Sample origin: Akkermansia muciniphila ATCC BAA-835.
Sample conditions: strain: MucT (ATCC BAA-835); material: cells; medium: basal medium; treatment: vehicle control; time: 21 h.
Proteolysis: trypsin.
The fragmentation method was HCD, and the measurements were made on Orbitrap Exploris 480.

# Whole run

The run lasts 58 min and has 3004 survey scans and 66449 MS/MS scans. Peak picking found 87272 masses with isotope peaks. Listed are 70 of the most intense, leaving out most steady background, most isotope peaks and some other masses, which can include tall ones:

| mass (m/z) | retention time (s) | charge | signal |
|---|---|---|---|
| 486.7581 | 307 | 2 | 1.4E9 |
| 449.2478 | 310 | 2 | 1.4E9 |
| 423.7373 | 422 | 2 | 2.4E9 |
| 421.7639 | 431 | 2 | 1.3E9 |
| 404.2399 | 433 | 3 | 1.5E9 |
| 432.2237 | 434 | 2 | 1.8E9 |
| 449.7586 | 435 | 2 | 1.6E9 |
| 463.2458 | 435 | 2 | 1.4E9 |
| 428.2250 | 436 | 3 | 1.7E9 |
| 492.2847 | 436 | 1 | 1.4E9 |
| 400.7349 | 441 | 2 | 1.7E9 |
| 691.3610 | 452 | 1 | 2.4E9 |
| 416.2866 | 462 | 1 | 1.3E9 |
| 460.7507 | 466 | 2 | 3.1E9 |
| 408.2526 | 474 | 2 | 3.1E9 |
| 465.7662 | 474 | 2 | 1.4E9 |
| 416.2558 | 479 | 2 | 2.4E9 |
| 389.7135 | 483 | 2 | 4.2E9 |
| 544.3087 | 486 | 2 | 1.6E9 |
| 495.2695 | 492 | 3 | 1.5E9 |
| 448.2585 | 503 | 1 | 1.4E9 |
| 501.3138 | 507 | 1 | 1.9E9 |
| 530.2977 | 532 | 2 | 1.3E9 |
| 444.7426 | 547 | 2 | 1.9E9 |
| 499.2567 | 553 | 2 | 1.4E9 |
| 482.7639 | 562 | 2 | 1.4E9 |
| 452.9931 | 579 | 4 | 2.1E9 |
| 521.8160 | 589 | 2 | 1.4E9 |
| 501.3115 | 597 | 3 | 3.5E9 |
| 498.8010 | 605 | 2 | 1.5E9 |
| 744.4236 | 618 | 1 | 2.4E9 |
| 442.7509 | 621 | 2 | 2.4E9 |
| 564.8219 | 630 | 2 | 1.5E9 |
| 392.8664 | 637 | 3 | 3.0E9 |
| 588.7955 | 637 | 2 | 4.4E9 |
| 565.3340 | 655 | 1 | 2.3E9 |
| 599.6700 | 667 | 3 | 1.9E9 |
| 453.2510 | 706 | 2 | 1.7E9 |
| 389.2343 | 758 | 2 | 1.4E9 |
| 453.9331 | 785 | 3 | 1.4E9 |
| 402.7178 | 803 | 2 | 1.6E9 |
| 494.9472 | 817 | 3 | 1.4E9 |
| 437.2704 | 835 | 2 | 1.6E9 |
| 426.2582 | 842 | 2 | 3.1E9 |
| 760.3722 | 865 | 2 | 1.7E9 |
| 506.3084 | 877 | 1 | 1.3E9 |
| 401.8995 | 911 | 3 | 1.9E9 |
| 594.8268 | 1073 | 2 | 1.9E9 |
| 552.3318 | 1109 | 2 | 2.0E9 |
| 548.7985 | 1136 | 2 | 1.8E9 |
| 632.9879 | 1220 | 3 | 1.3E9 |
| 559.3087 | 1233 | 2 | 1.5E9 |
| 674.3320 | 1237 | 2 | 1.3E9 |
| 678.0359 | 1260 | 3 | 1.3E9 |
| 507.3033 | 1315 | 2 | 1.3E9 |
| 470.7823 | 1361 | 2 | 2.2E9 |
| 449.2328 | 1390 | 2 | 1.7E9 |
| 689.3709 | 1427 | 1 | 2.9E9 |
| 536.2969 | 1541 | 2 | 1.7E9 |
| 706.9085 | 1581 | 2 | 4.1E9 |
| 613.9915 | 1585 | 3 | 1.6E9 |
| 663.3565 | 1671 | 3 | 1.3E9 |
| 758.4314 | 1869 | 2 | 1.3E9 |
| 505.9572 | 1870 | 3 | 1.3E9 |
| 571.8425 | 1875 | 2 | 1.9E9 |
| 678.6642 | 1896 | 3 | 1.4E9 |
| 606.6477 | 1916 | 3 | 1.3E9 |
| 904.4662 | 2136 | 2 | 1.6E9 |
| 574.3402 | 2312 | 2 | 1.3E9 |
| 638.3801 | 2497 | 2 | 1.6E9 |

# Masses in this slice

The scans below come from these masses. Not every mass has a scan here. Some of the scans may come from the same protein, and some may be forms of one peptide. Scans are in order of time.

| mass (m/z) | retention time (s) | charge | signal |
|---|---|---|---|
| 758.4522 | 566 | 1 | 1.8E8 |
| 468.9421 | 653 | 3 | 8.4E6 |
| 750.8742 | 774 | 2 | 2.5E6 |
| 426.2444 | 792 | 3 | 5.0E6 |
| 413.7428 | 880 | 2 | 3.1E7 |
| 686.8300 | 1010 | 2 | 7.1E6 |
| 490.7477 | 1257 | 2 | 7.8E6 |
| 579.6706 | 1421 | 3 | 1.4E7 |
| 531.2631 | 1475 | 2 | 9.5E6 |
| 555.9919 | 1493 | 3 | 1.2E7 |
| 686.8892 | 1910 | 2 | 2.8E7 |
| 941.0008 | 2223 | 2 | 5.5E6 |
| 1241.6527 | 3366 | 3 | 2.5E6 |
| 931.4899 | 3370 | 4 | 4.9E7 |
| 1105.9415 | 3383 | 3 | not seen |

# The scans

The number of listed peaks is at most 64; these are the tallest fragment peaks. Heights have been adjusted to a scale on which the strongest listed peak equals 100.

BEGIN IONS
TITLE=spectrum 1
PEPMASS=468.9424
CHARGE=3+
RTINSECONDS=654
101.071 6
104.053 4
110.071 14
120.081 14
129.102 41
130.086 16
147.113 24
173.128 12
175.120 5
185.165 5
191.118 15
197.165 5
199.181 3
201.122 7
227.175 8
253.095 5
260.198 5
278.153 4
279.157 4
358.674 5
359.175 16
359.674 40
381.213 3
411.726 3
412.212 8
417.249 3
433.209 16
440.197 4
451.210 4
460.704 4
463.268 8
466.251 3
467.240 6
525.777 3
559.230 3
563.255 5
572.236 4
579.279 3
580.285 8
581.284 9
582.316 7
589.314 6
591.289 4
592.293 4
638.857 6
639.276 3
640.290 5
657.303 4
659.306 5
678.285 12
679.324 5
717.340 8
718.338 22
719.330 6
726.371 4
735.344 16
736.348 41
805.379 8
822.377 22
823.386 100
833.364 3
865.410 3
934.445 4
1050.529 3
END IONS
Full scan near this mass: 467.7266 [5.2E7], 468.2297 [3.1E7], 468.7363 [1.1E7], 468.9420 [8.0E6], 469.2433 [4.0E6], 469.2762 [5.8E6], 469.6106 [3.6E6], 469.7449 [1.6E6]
Putative IDs:
#1 KLLVQPHAHSFK (0.99)
Peak labels:
- immonium Q, 101.071
- immonium H, 110.071
- immonium F, 120.081
- y1-H2O, 129.102
- y1-NH3, 130.086
- y1, 147.113
- y3, 381.213
- y7++, 412.212
- prec-NH3+++, 463.268
- y8-H2O++, 467.240
- y9++, 525.777
- y10++, 582.316
- y5, 589.314
- y11++, 638.857
- y6, 726.371
- y8-NH3, 934.445
- y9, 1050.529

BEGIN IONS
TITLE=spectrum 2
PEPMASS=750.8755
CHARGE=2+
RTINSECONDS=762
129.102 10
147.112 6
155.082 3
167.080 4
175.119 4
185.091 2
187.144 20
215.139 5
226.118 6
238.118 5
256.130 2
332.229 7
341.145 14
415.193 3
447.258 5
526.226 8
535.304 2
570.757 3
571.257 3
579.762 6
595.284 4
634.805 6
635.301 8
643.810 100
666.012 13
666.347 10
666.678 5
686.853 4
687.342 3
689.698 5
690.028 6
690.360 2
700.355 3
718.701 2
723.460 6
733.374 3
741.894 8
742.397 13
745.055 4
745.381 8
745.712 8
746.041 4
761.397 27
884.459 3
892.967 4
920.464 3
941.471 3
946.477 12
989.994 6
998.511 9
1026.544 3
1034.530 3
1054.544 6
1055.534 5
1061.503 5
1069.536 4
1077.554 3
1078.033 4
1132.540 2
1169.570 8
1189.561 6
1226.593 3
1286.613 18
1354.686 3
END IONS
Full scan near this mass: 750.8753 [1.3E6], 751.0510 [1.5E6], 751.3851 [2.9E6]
Putative IDs:
#1 TLPGADGQPETMRK (0.99)
Peak labels:
- y1-H2O, 129.102
- y1, 147.112
- int. PG, 155.082
- a2, 187.144
- b2, 215.139
- int. QP, 226.118
- int. PGAD, 341.145
- int. PGADGQ, 526.226
- y4, 535.304
- y11++, 595.284
- y12-H2O++, 634.805
- y12-NH3++, 635.301
- y12++, 643.810
- y13++, 700.355
- y6, 761.397
- y8, 946.477
- y9, 1061.503
- y10, 1132.540
- y11, 1189.561
- y12, 1286.613

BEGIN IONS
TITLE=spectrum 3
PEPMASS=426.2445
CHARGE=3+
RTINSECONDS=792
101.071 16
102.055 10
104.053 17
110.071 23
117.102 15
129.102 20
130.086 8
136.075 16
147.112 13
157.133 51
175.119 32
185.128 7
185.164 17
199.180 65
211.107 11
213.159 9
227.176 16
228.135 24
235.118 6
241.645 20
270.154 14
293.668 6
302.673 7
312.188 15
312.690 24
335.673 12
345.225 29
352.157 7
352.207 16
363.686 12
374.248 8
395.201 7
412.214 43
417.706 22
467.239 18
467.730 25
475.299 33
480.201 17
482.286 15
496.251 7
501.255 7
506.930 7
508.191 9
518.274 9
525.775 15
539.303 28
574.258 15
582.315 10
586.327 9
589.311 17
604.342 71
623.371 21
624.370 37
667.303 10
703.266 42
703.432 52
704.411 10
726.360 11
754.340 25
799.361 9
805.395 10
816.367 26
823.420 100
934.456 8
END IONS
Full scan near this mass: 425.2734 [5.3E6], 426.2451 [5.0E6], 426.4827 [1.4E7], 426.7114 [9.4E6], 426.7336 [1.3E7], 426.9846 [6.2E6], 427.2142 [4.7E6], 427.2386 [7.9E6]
Relative to scan 1, this peptide measures about 128.09 Da lighter. Recurring here: that scan's y1, y5, y6, y7++, y9++ and y10++.
Putative IDs:
#1 LLVQPHAHSFK (0.99)
Peak labels:
- immonium Q, 101.071
- immonium H, 110.071
- y1-H2O, 129.102
- y1-NH3, 130.086
- y1, 147.112
- a2, 199.180
- b2, 227.176
- y6++, 363.686
- y7++, 412.214
- y8-H2O++, 467.239
- y8-NH3++, 467.730
- y4-NH3, 501.255
- y4, 518.274
- y9++, 525.775
- y10++, 582.315
- y5, 589.311
- y6, 726.360
- y7-H2O, 805.395
- y7, 823.420
- y8-NH3, 934.456

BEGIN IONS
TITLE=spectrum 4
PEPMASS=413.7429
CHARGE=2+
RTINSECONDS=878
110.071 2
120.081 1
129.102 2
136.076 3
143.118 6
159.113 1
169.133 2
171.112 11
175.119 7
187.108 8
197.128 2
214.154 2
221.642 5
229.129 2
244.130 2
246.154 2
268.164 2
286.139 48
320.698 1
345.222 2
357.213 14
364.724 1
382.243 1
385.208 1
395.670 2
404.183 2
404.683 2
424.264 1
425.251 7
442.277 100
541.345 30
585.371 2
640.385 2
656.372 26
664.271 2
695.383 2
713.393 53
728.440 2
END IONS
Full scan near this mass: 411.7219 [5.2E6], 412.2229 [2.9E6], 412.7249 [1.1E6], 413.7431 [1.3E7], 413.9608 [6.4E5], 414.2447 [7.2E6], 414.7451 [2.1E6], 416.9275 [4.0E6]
Putative IDs:
#1 LGDVPVAR (0.75)
#2 IGDVPVAR (0.20)
Peak labels under the best match:
- a2, 143.118
- int. VP-CO, 169.133
- b2, 171.112
- y1, 175.119
- int. VP, 197.128
- y4++, 221.642
- y2-NH3, 229.129
- y2, 246.154
- int. PVA, 268.164
- b3, 286.139
- y3, 345.222
- a4, 357.213
- b4, 385.208
- y4-H2O, 424.264
- y4-NH3, 425.251
- y4, 442.277
- y5, 541.345
- y6, 656.372
- y7-H2O, 695.383
- y7, 713.393

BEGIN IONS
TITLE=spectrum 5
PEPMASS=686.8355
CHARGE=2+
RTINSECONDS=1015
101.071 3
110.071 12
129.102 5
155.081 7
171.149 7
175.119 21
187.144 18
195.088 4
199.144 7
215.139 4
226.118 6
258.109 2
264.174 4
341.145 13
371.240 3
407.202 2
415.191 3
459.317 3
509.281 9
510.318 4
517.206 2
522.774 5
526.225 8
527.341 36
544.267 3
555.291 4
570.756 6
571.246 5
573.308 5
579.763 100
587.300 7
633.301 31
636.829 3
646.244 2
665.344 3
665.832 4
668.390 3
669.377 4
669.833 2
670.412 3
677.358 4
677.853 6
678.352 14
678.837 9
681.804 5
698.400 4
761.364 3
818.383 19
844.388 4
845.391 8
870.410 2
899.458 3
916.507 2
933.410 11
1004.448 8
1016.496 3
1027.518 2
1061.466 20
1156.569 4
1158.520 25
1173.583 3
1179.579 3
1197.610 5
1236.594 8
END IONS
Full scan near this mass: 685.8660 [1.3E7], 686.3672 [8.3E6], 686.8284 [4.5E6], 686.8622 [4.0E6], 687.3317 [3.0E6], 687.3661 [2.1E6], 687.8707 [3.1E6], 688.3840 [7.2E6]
Against scan 2, this peptide measures about 128.08 Da lighter. Recurring here: that scan's b2. Shifted by that mass: scan 2's y8 to 818.383 (y7 here), y9 to 933.410 (y8 here), y10 to 1004.448 (y9 here), y11 to 1061.466 (y10 here), y12 to 1158.520 (y11 here).
Putative IDs:
#1 TLPGADGQPETMR (0.90)
Peak labels:
- immonium Q, 101.071
- int. PG, 155.081
- y1, 175.119
- a2, 187.144
- b2, 215.139
- int. QP, 226.118
- int. PGAD, 341.145
- y3, 407.202
- int. PGADGQ, 526.225
- y11-H2O++, 570.756
- y11-NH3++, 571.246
- y11++, 579.763
- y5, 633.301
- y6, 761.364
- y7, 818.383
- y8, 933.410
- y9, 1004.448
- y10, 1061.466
- y11, 1158.520

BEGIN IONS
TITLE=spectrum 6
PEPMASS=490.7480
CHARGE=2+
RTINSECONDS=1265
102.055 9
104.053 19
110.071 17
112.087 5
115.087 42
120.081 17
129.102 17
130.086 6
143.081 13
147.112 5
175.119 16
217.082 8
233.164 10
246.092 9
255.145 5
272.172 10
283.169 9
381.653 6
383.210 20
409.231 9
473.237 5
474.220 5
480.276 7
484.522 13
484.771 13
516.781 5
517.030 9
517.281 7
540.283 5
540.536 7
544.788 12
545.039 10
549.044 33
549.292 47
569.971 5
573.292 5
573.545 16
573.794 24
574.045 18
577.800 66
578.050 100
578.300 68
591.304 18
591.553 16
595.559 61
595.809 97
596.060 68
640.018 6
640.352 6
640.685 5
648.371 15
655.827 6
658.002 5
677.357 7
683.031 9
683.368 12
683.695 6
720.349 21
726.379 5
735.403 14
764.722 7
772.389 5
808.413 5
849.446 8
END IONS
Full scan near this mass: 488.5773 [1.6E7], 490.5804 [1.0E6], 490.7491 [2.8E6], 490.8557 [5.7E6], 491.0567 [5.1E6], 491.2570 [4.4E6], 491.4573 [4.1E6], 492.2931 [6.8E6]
Putative IDs:
#1 MNSPASFVK (0.90)
Peak labels:
- immonium M, 104.053
- immonium F, 120.081
- y1-H2O, 129.102
- y1-NH3, 130.086
- y1, 147.112
- b2, 246.092
- y4, 480.276
- y6, 648.371
- y7, 735.403
- y8, 849.446

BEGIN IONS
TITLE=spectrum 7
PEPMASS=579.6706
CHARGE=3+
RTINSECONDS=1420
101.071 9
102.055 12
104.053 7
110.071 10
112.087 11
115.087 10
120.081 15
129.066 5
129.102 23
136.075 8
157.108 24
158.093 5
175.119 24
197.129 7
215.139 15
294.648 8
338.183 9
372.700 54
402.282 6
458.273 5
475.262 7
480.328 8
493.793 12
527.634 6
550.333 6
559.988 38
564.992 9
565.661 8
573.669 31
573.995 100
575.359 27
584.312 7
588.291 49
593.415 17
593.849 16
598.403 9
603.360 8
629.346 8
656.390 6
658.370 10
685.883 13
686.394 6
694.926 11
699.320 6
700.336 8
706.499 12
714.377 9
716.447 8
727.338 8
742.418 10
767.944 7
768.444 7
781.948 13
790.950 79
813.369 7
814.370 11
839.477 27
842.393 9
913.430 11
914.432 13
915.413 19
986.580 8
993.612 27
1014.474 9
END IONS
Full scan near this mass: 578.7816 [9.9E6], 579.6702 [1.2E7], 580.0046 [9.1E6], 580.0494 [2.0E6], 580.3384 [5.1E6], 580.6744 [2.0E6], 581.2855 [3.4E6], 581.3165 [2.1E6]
Putative IDs:
#1 RPLLLLTADRPAAC[Propionamide]R (0.70)
Peak labels:
- immonium R-NH3, 112.087
- y1-H2O, 157.108
- y1-NH3, 158.093
- y1, 175.119
- int. LT-H2O, 197.129
- int. LT, 215.139
- y5++, 294.648
- y6++, 372.700
- b4, 480.328
- y14+++, 527.634
- prec-H2O+++, 573.669
- prec-NH3+++, 573.995
- b10++, 575.359
- y5, 588.291
- b5, 593.415
- y11++, 629.346
- y12++, 685.883
- b13++, 694.926
- b6, 706.499
- y13++, 742.418
- b14++, 781.948
- y14++, 790.950
- y7-NH3, 842.393
- y8-NH3, 913.430
- b9, 993.612
- y9-NH3, 1014.474

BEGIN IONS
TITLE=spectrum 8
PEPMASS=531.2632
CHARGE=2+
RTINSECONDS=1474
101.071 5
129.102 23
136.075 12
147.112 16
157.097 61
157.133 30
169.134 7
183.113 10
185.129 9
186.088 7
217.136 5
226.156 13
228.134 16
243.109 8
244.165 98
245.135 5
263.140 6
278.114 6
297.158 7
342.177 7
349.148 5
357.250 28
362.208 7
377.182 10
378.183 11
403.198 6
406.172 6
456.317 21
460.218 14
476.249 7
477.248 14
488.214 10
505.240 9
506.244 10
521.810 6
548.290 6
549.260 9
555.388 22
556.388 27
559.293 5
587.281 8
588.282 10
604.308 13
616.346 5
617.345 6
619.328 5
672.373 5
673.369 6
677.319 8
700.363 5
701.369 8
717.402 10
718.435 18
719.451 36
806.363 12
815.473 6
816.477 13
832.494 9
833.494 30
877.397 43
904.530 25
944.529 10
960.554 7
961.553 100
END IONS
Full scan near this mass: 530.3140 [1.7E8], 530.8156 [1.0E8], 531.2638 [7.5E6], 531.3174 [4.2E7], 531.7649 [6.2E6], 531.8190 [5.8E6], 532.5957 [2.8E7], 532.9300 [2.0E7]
Putative IDs:
#1 AIAEQWGMR (0.90)
Peak labels:
- immonium Q, 101.071
- a2, 157.133
- b2, 185.129
- y4, 549.260
- y5, 677.319
- y6, 806.363
- y7, 877.397
Likely interfering peptide: VGANYVVLPK/2 at m/z 530.31, with y1 147.112, b2 157.097, b3 228.134, y2 244.165, b4 342.177, y3 357.250, y4 456.317, b5 505.240, y5 555.388, b6 604.308, y7 832.494, y9 960.554

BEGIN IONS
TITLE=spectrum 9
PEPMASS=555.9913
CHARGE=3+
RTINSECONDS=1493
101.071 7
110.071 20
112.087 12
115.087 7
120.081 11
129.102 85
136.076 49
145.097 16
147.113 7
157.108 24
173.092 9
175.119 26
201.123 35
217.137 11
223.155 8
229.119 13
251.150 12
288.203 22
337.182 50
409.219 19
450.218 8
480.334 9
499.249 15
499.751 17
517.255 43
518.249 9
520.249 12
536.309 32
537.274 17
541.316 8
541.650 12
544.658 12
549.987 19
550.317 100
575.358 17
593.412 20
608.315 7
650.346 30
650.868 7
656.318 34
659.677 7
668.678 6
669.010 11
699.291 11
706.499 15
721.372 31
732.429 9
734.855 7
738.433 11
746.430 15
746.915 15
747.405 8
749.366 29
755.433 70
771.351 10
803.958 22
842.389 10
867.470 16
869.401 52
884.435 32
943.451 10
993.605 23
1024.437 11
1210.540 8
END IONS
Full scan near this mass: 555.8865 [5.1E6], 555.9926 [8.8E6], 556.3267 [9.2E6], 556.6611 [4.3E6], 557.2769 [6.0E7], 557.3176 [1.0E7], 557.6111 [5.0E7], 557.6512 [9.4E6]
Putative IDs:
#1 RPLLLLTADRPAACR (0.99)
Peak labels:
- immonium R-NH3, 112.087
- int. TA-CO, 145.097
- y1-H2O, 157.108
- int. TA, 173.092
- y1, 175.119
- b5-H2O++, 288.203
- y6++, 337.182
- b4, 480.334
- y5, 517.255
- y10++, 537.274
- prec-H2O+++, 549.987
- prec-NH3+++, 550.317
- b10++, 575.358
- b5, 593.412
- b6, 706.499
- b14++, 746.430
- y14-NH3++, 746.915
- y14++, 755.433
- y7-NH3, 771.351
- y8-NH3, 842.389
- b9, 993.605

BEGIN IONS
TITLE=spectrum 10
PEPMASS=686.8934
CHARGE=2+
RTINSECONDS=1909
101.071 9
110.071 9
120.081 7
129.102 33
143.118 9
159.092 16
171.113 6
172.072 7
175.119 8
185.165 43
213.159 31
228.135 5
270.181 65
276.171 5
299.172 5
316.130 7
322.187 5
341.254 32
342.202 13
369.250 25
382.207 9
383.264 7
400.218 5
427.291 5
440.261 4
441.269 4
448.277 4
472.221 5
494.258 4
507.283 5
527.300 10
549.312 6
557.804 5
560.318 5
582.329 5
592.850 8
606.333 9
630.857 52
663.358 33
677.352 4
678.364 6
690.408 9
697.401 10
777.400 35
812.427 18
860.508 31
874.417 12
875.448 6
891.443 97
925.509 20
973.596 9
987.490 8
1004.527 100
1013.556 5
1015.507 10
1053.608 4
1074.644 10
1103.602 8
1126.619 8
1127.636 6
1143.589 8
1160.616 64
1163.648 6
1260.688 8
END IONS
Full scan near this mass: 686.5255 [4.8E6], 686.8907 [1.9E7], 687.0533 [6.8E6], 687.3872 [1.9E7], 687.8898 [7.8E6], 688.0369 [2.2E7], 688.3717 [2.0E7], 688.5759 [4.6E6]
Putative IDs:
#1 VLGVINNGGGGIFR (0.90)
Peak labels:
- immonium F, 120.081
- int. NG, 172.072
- y1, 175.119
- a2, 185.165
- b2, 213.159
- int. IN, 228.135
- b3, 270.181
- y2, 322.187
- a4, 341.254
- b4, 369.250
- int. LGVI, 383.264
- y10-NH3++, 494.258
- y5, 549.312
- y6, 606.333
- y7, 663.358
- y8, 777.400
- y9-NH3, 874.417
- y9, 891.443
- y10, 1004.527
- y11, 1103.602
- y12-NH3, 1143.589
- y12, 1160.616
Likely interfering peptide: AVQTIGIEITSIK/2 at m/z 686.90, with b2 171.113, b3 299.172, b4 400.218, y4 448.277, y6 690.408, y8 860.508, y9 973.596, y10 1074.644

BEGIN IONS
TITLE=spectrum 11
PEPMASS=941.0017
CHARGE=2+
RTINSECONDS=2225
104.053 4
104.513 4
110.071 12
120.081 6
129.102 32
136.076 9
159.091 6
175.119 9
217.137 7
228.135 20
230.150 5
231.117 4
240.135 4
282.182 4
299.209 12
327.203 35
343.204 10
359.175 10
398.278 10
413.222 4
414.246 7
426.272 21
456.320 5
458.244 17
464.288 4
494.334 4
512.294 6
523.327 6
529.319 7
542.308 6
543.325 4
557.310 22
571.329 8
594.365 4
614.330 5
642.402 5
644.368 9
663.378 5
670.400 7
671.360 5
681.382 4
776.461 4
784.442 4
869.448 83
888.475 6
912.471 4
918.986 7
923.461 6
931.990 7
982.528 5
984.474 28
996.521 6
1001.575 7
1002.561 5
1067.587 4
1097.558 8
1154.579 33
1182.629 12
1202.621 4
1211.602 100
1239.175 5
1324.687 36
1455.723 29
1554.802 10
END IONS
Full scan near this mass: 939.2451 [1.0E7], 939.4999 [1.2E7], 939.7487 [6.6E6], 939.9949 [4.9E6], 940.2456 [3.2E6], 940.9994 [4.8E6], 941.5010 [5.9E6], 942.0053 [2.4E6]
Putative IDs:
#1 GGLVVMIGGLDPTEQAPAR (0.99)
Peak labels:
- immonium M, 104.053
- y1, 175.119
- b3, 228.135
- int. VM, 231.117
- int. APA, 240.135
- a4, 299.209
- b4, 327.203
- int. MIGG, 359.175
- a5, 398.278
- y4, 414.246
- b5, 426.272
- a6, 529.319
- y5, 542.308
- b6, 557.310
- a7, 642.402
- b7, 670.400
- b9, 784.442
- y8, 869.448
- prec-H2O++, 931.990
- y9, 984.474
- y10, 1097.558
- y11, 1154.579
- y12, 1211.602
- y13, 1324.687
- y14, 1455.723
- y15, 1554.802

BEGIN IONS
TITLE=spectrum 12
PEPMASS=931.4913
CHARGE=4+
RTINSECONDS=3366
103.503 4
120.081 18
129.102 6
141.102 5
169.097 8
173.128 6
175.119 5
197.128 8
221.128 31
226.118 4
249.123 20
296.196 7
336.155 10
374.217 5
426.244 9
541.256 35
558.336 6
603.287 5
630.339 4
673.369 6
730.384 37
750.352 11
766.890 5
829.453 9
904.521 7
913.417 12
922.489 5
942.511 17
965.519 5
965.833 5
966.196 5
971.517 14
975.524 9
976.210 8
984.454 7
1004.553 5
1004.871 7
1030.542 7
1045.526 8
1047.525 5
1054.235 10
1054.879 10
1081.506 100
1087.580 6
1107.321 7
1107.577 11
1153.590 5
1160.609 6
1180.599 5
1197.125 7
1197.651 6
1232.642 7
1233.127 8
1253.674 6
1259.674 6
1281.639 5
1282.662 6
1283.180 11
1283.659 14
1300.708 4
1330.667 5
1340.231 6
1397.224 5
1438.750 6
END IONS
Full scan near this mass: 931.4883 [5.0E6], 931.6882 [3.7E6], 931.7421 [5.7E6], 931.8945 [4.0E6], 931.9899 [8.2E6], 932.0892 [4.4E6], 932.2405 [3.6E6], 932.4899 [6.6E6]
Putative IDs:
#1 TGFSGLARPSSVVTGDLEAILHALGDIDTVGDVNGLR (0.90)
Peak labels:
- immonium F, 120.081
- y1, 175.119
- y5, 558.336
- b13++, 630.339
- y6, 673.369
- y7, 730.384
- b16++, 766.890
- y8, 829.453
- b29+++, 965.519
- b20-NH3++, 971.517
- y30+++, 1030.542
- y10, 1045.526
- y31+++, 1054.235
- y21-NH3++, 1087.580
- y22++, 1153.590
- b12, 1160.609
- b24++, 1197.125
- y24++, 1232.642
- b13, 1259.674
- b26++, 1283.180
- y13, 1330.667
- b28++, 1397.224
- b29-H2O++, 1438.750

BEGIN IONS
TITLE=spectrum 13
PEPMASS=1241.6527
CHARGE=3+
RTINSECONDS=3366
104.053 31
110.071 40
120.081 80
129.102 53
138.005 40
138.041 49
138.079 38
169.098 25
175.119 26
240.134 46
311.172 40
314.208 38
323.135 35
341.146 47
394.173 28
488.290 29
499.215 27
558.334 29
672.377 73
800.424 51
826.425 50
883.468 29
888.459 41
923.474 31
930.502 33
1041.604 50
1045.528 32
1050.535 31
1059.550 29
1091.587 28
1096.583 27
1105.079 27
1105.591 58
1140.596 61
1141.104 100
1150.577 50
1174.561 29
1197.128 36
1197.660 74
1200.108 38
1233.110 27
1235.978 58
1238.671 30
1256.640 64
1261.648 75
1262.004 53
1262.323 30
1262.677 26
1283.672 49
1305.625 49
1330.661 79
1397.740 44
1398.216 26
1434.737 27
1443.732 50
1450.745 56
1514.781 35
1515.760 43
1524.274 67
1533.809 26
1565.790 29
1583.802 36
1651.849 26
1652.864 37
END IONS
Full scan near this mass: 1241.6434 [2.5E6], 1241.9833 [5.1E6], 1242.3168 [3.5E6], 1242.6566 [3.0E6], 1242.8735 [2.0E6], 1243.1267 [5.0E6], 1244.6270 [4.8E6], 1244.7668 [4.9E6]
Same neutral mass as scan 12, at another charge and at about the same time. The peaks in common include scan 12's b24++, y1, y5, y10 and y13.
Putative IDs:
#1 TGFSGLARPSSVVTGDLEAILHALGDIDTVGDVNGLR (0.90)
Peak labels:
- immonium H, 110.071
- immonium F, 120.081
- y1, 175.119
- y5, 558.334
- y16++, 826.425
- b19++, 923.474
- y9, 930.502
- y10, 1045.528
- b22-NH3++, 1096.583
- b22++, 1105.079
- b23++, 1140.596
- b23++ iso1, 1141.104
- b24++, 1197.128
- prec-NH3+++, 1235.978
- y13, 1330.661
- y14, 1443.732
- y15, 1514.781
- b16-NH3, 1515.760
- y16, 1651.849
- y16 iso1, 1652.864

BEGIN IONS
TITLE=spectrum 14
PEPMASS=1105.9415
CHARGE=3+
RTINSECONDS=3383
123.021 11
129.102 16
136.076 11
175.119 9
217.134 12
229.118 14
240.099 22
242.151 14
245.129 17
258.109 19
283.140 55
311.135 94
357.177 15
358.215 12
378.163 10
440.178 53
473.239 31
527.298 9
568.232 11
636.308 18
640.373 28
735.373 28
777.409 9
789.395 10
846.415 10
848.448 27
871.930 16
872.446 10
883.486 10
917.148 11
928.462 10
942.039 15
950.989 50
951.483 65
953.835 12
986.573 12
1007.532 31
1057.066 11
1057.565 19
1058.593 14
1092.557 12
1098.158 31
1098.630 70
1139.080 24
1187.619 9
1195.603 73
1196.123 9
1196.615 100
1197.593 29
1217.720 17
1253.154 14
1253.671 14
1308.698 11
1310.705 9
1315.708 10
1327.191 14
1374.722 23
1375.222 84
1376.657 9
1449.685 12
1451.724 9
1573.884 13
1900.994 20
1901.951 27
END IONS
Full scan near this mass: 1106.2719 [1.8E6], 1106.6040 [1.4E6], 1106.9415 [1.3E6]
Putative IDs:
#1 IQDIGLPVAVVTTSGTAAAELLPAVVEAYYQR (0.60)
Peak labels:
- immonium Y, 136.076
- y1, 175.119
- b2, 242.151
- b3, 357.177
- b6, 640.373
- y7, 928.462
- y10, 1195.603
- y23-H2O++, 1196.123
- y23-NH3++, 1196.615
- y11, 1308.698

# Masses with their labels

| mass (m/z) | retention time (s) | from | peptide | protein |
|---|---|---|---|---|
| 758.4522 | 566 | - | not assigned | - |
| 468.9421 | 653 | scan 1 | KLLVQPHAHSFK | menD |
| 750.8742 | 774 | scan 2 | TLPGADGQPETMRK | menD |
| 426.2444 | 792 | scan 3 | LLVQPHAHSFK | menD |
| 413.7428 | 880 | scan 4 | LGDVPVAR (I or L uncertain) | menD |
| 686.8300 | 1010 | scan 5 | TLPGADGQPETMR | menD |
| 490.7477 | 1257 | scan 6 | MNSPASFVK | menD |
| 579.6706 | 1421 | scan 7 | RPLLLLTADRPAAC[Propionamide]R (uncertain) | menD, if the peptide is right |
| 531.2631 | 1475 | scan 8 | AIAEQWGMR | menD |
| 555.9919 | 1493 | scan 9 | RPLLLLTADRPAACR | menD |
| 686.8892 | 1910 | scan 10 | VLGVINNGGGGIFR | menD |
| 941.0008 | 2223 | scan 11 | GGLVVMIGGLDPTEQAPAR | menD |
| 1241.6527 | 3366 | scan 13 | TGFSGLARPSSVVTGDLEAILHALGDIDTVGDVNGLR | menD |
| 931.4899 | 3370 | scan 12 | TGFSGLARPSSVVTGDLEAILHALGDIDTVGDVNGLR | menD |
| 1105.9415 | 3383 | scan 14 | IQDIGLPVAVVTTSGTAAAELLPAVVEAYYQR (uncertain) | menD, if the peptide is right |

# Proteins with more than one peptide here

- Scans 1, 2, 3, 4, 5, 6, 8, 9, 10, 11, 12 and 13: 11 peptides of 2-succinyl-5-enolpyruvyl-6-hydroxy-3-cyclohexene-1-carboxylate synthase (menD, B2UPN5). These scans cover residues 1-9, 95-109, 200-218, 263-270, 289-325 and 441-488 of its 533 residues. Scans 7 and 14 may belong here too.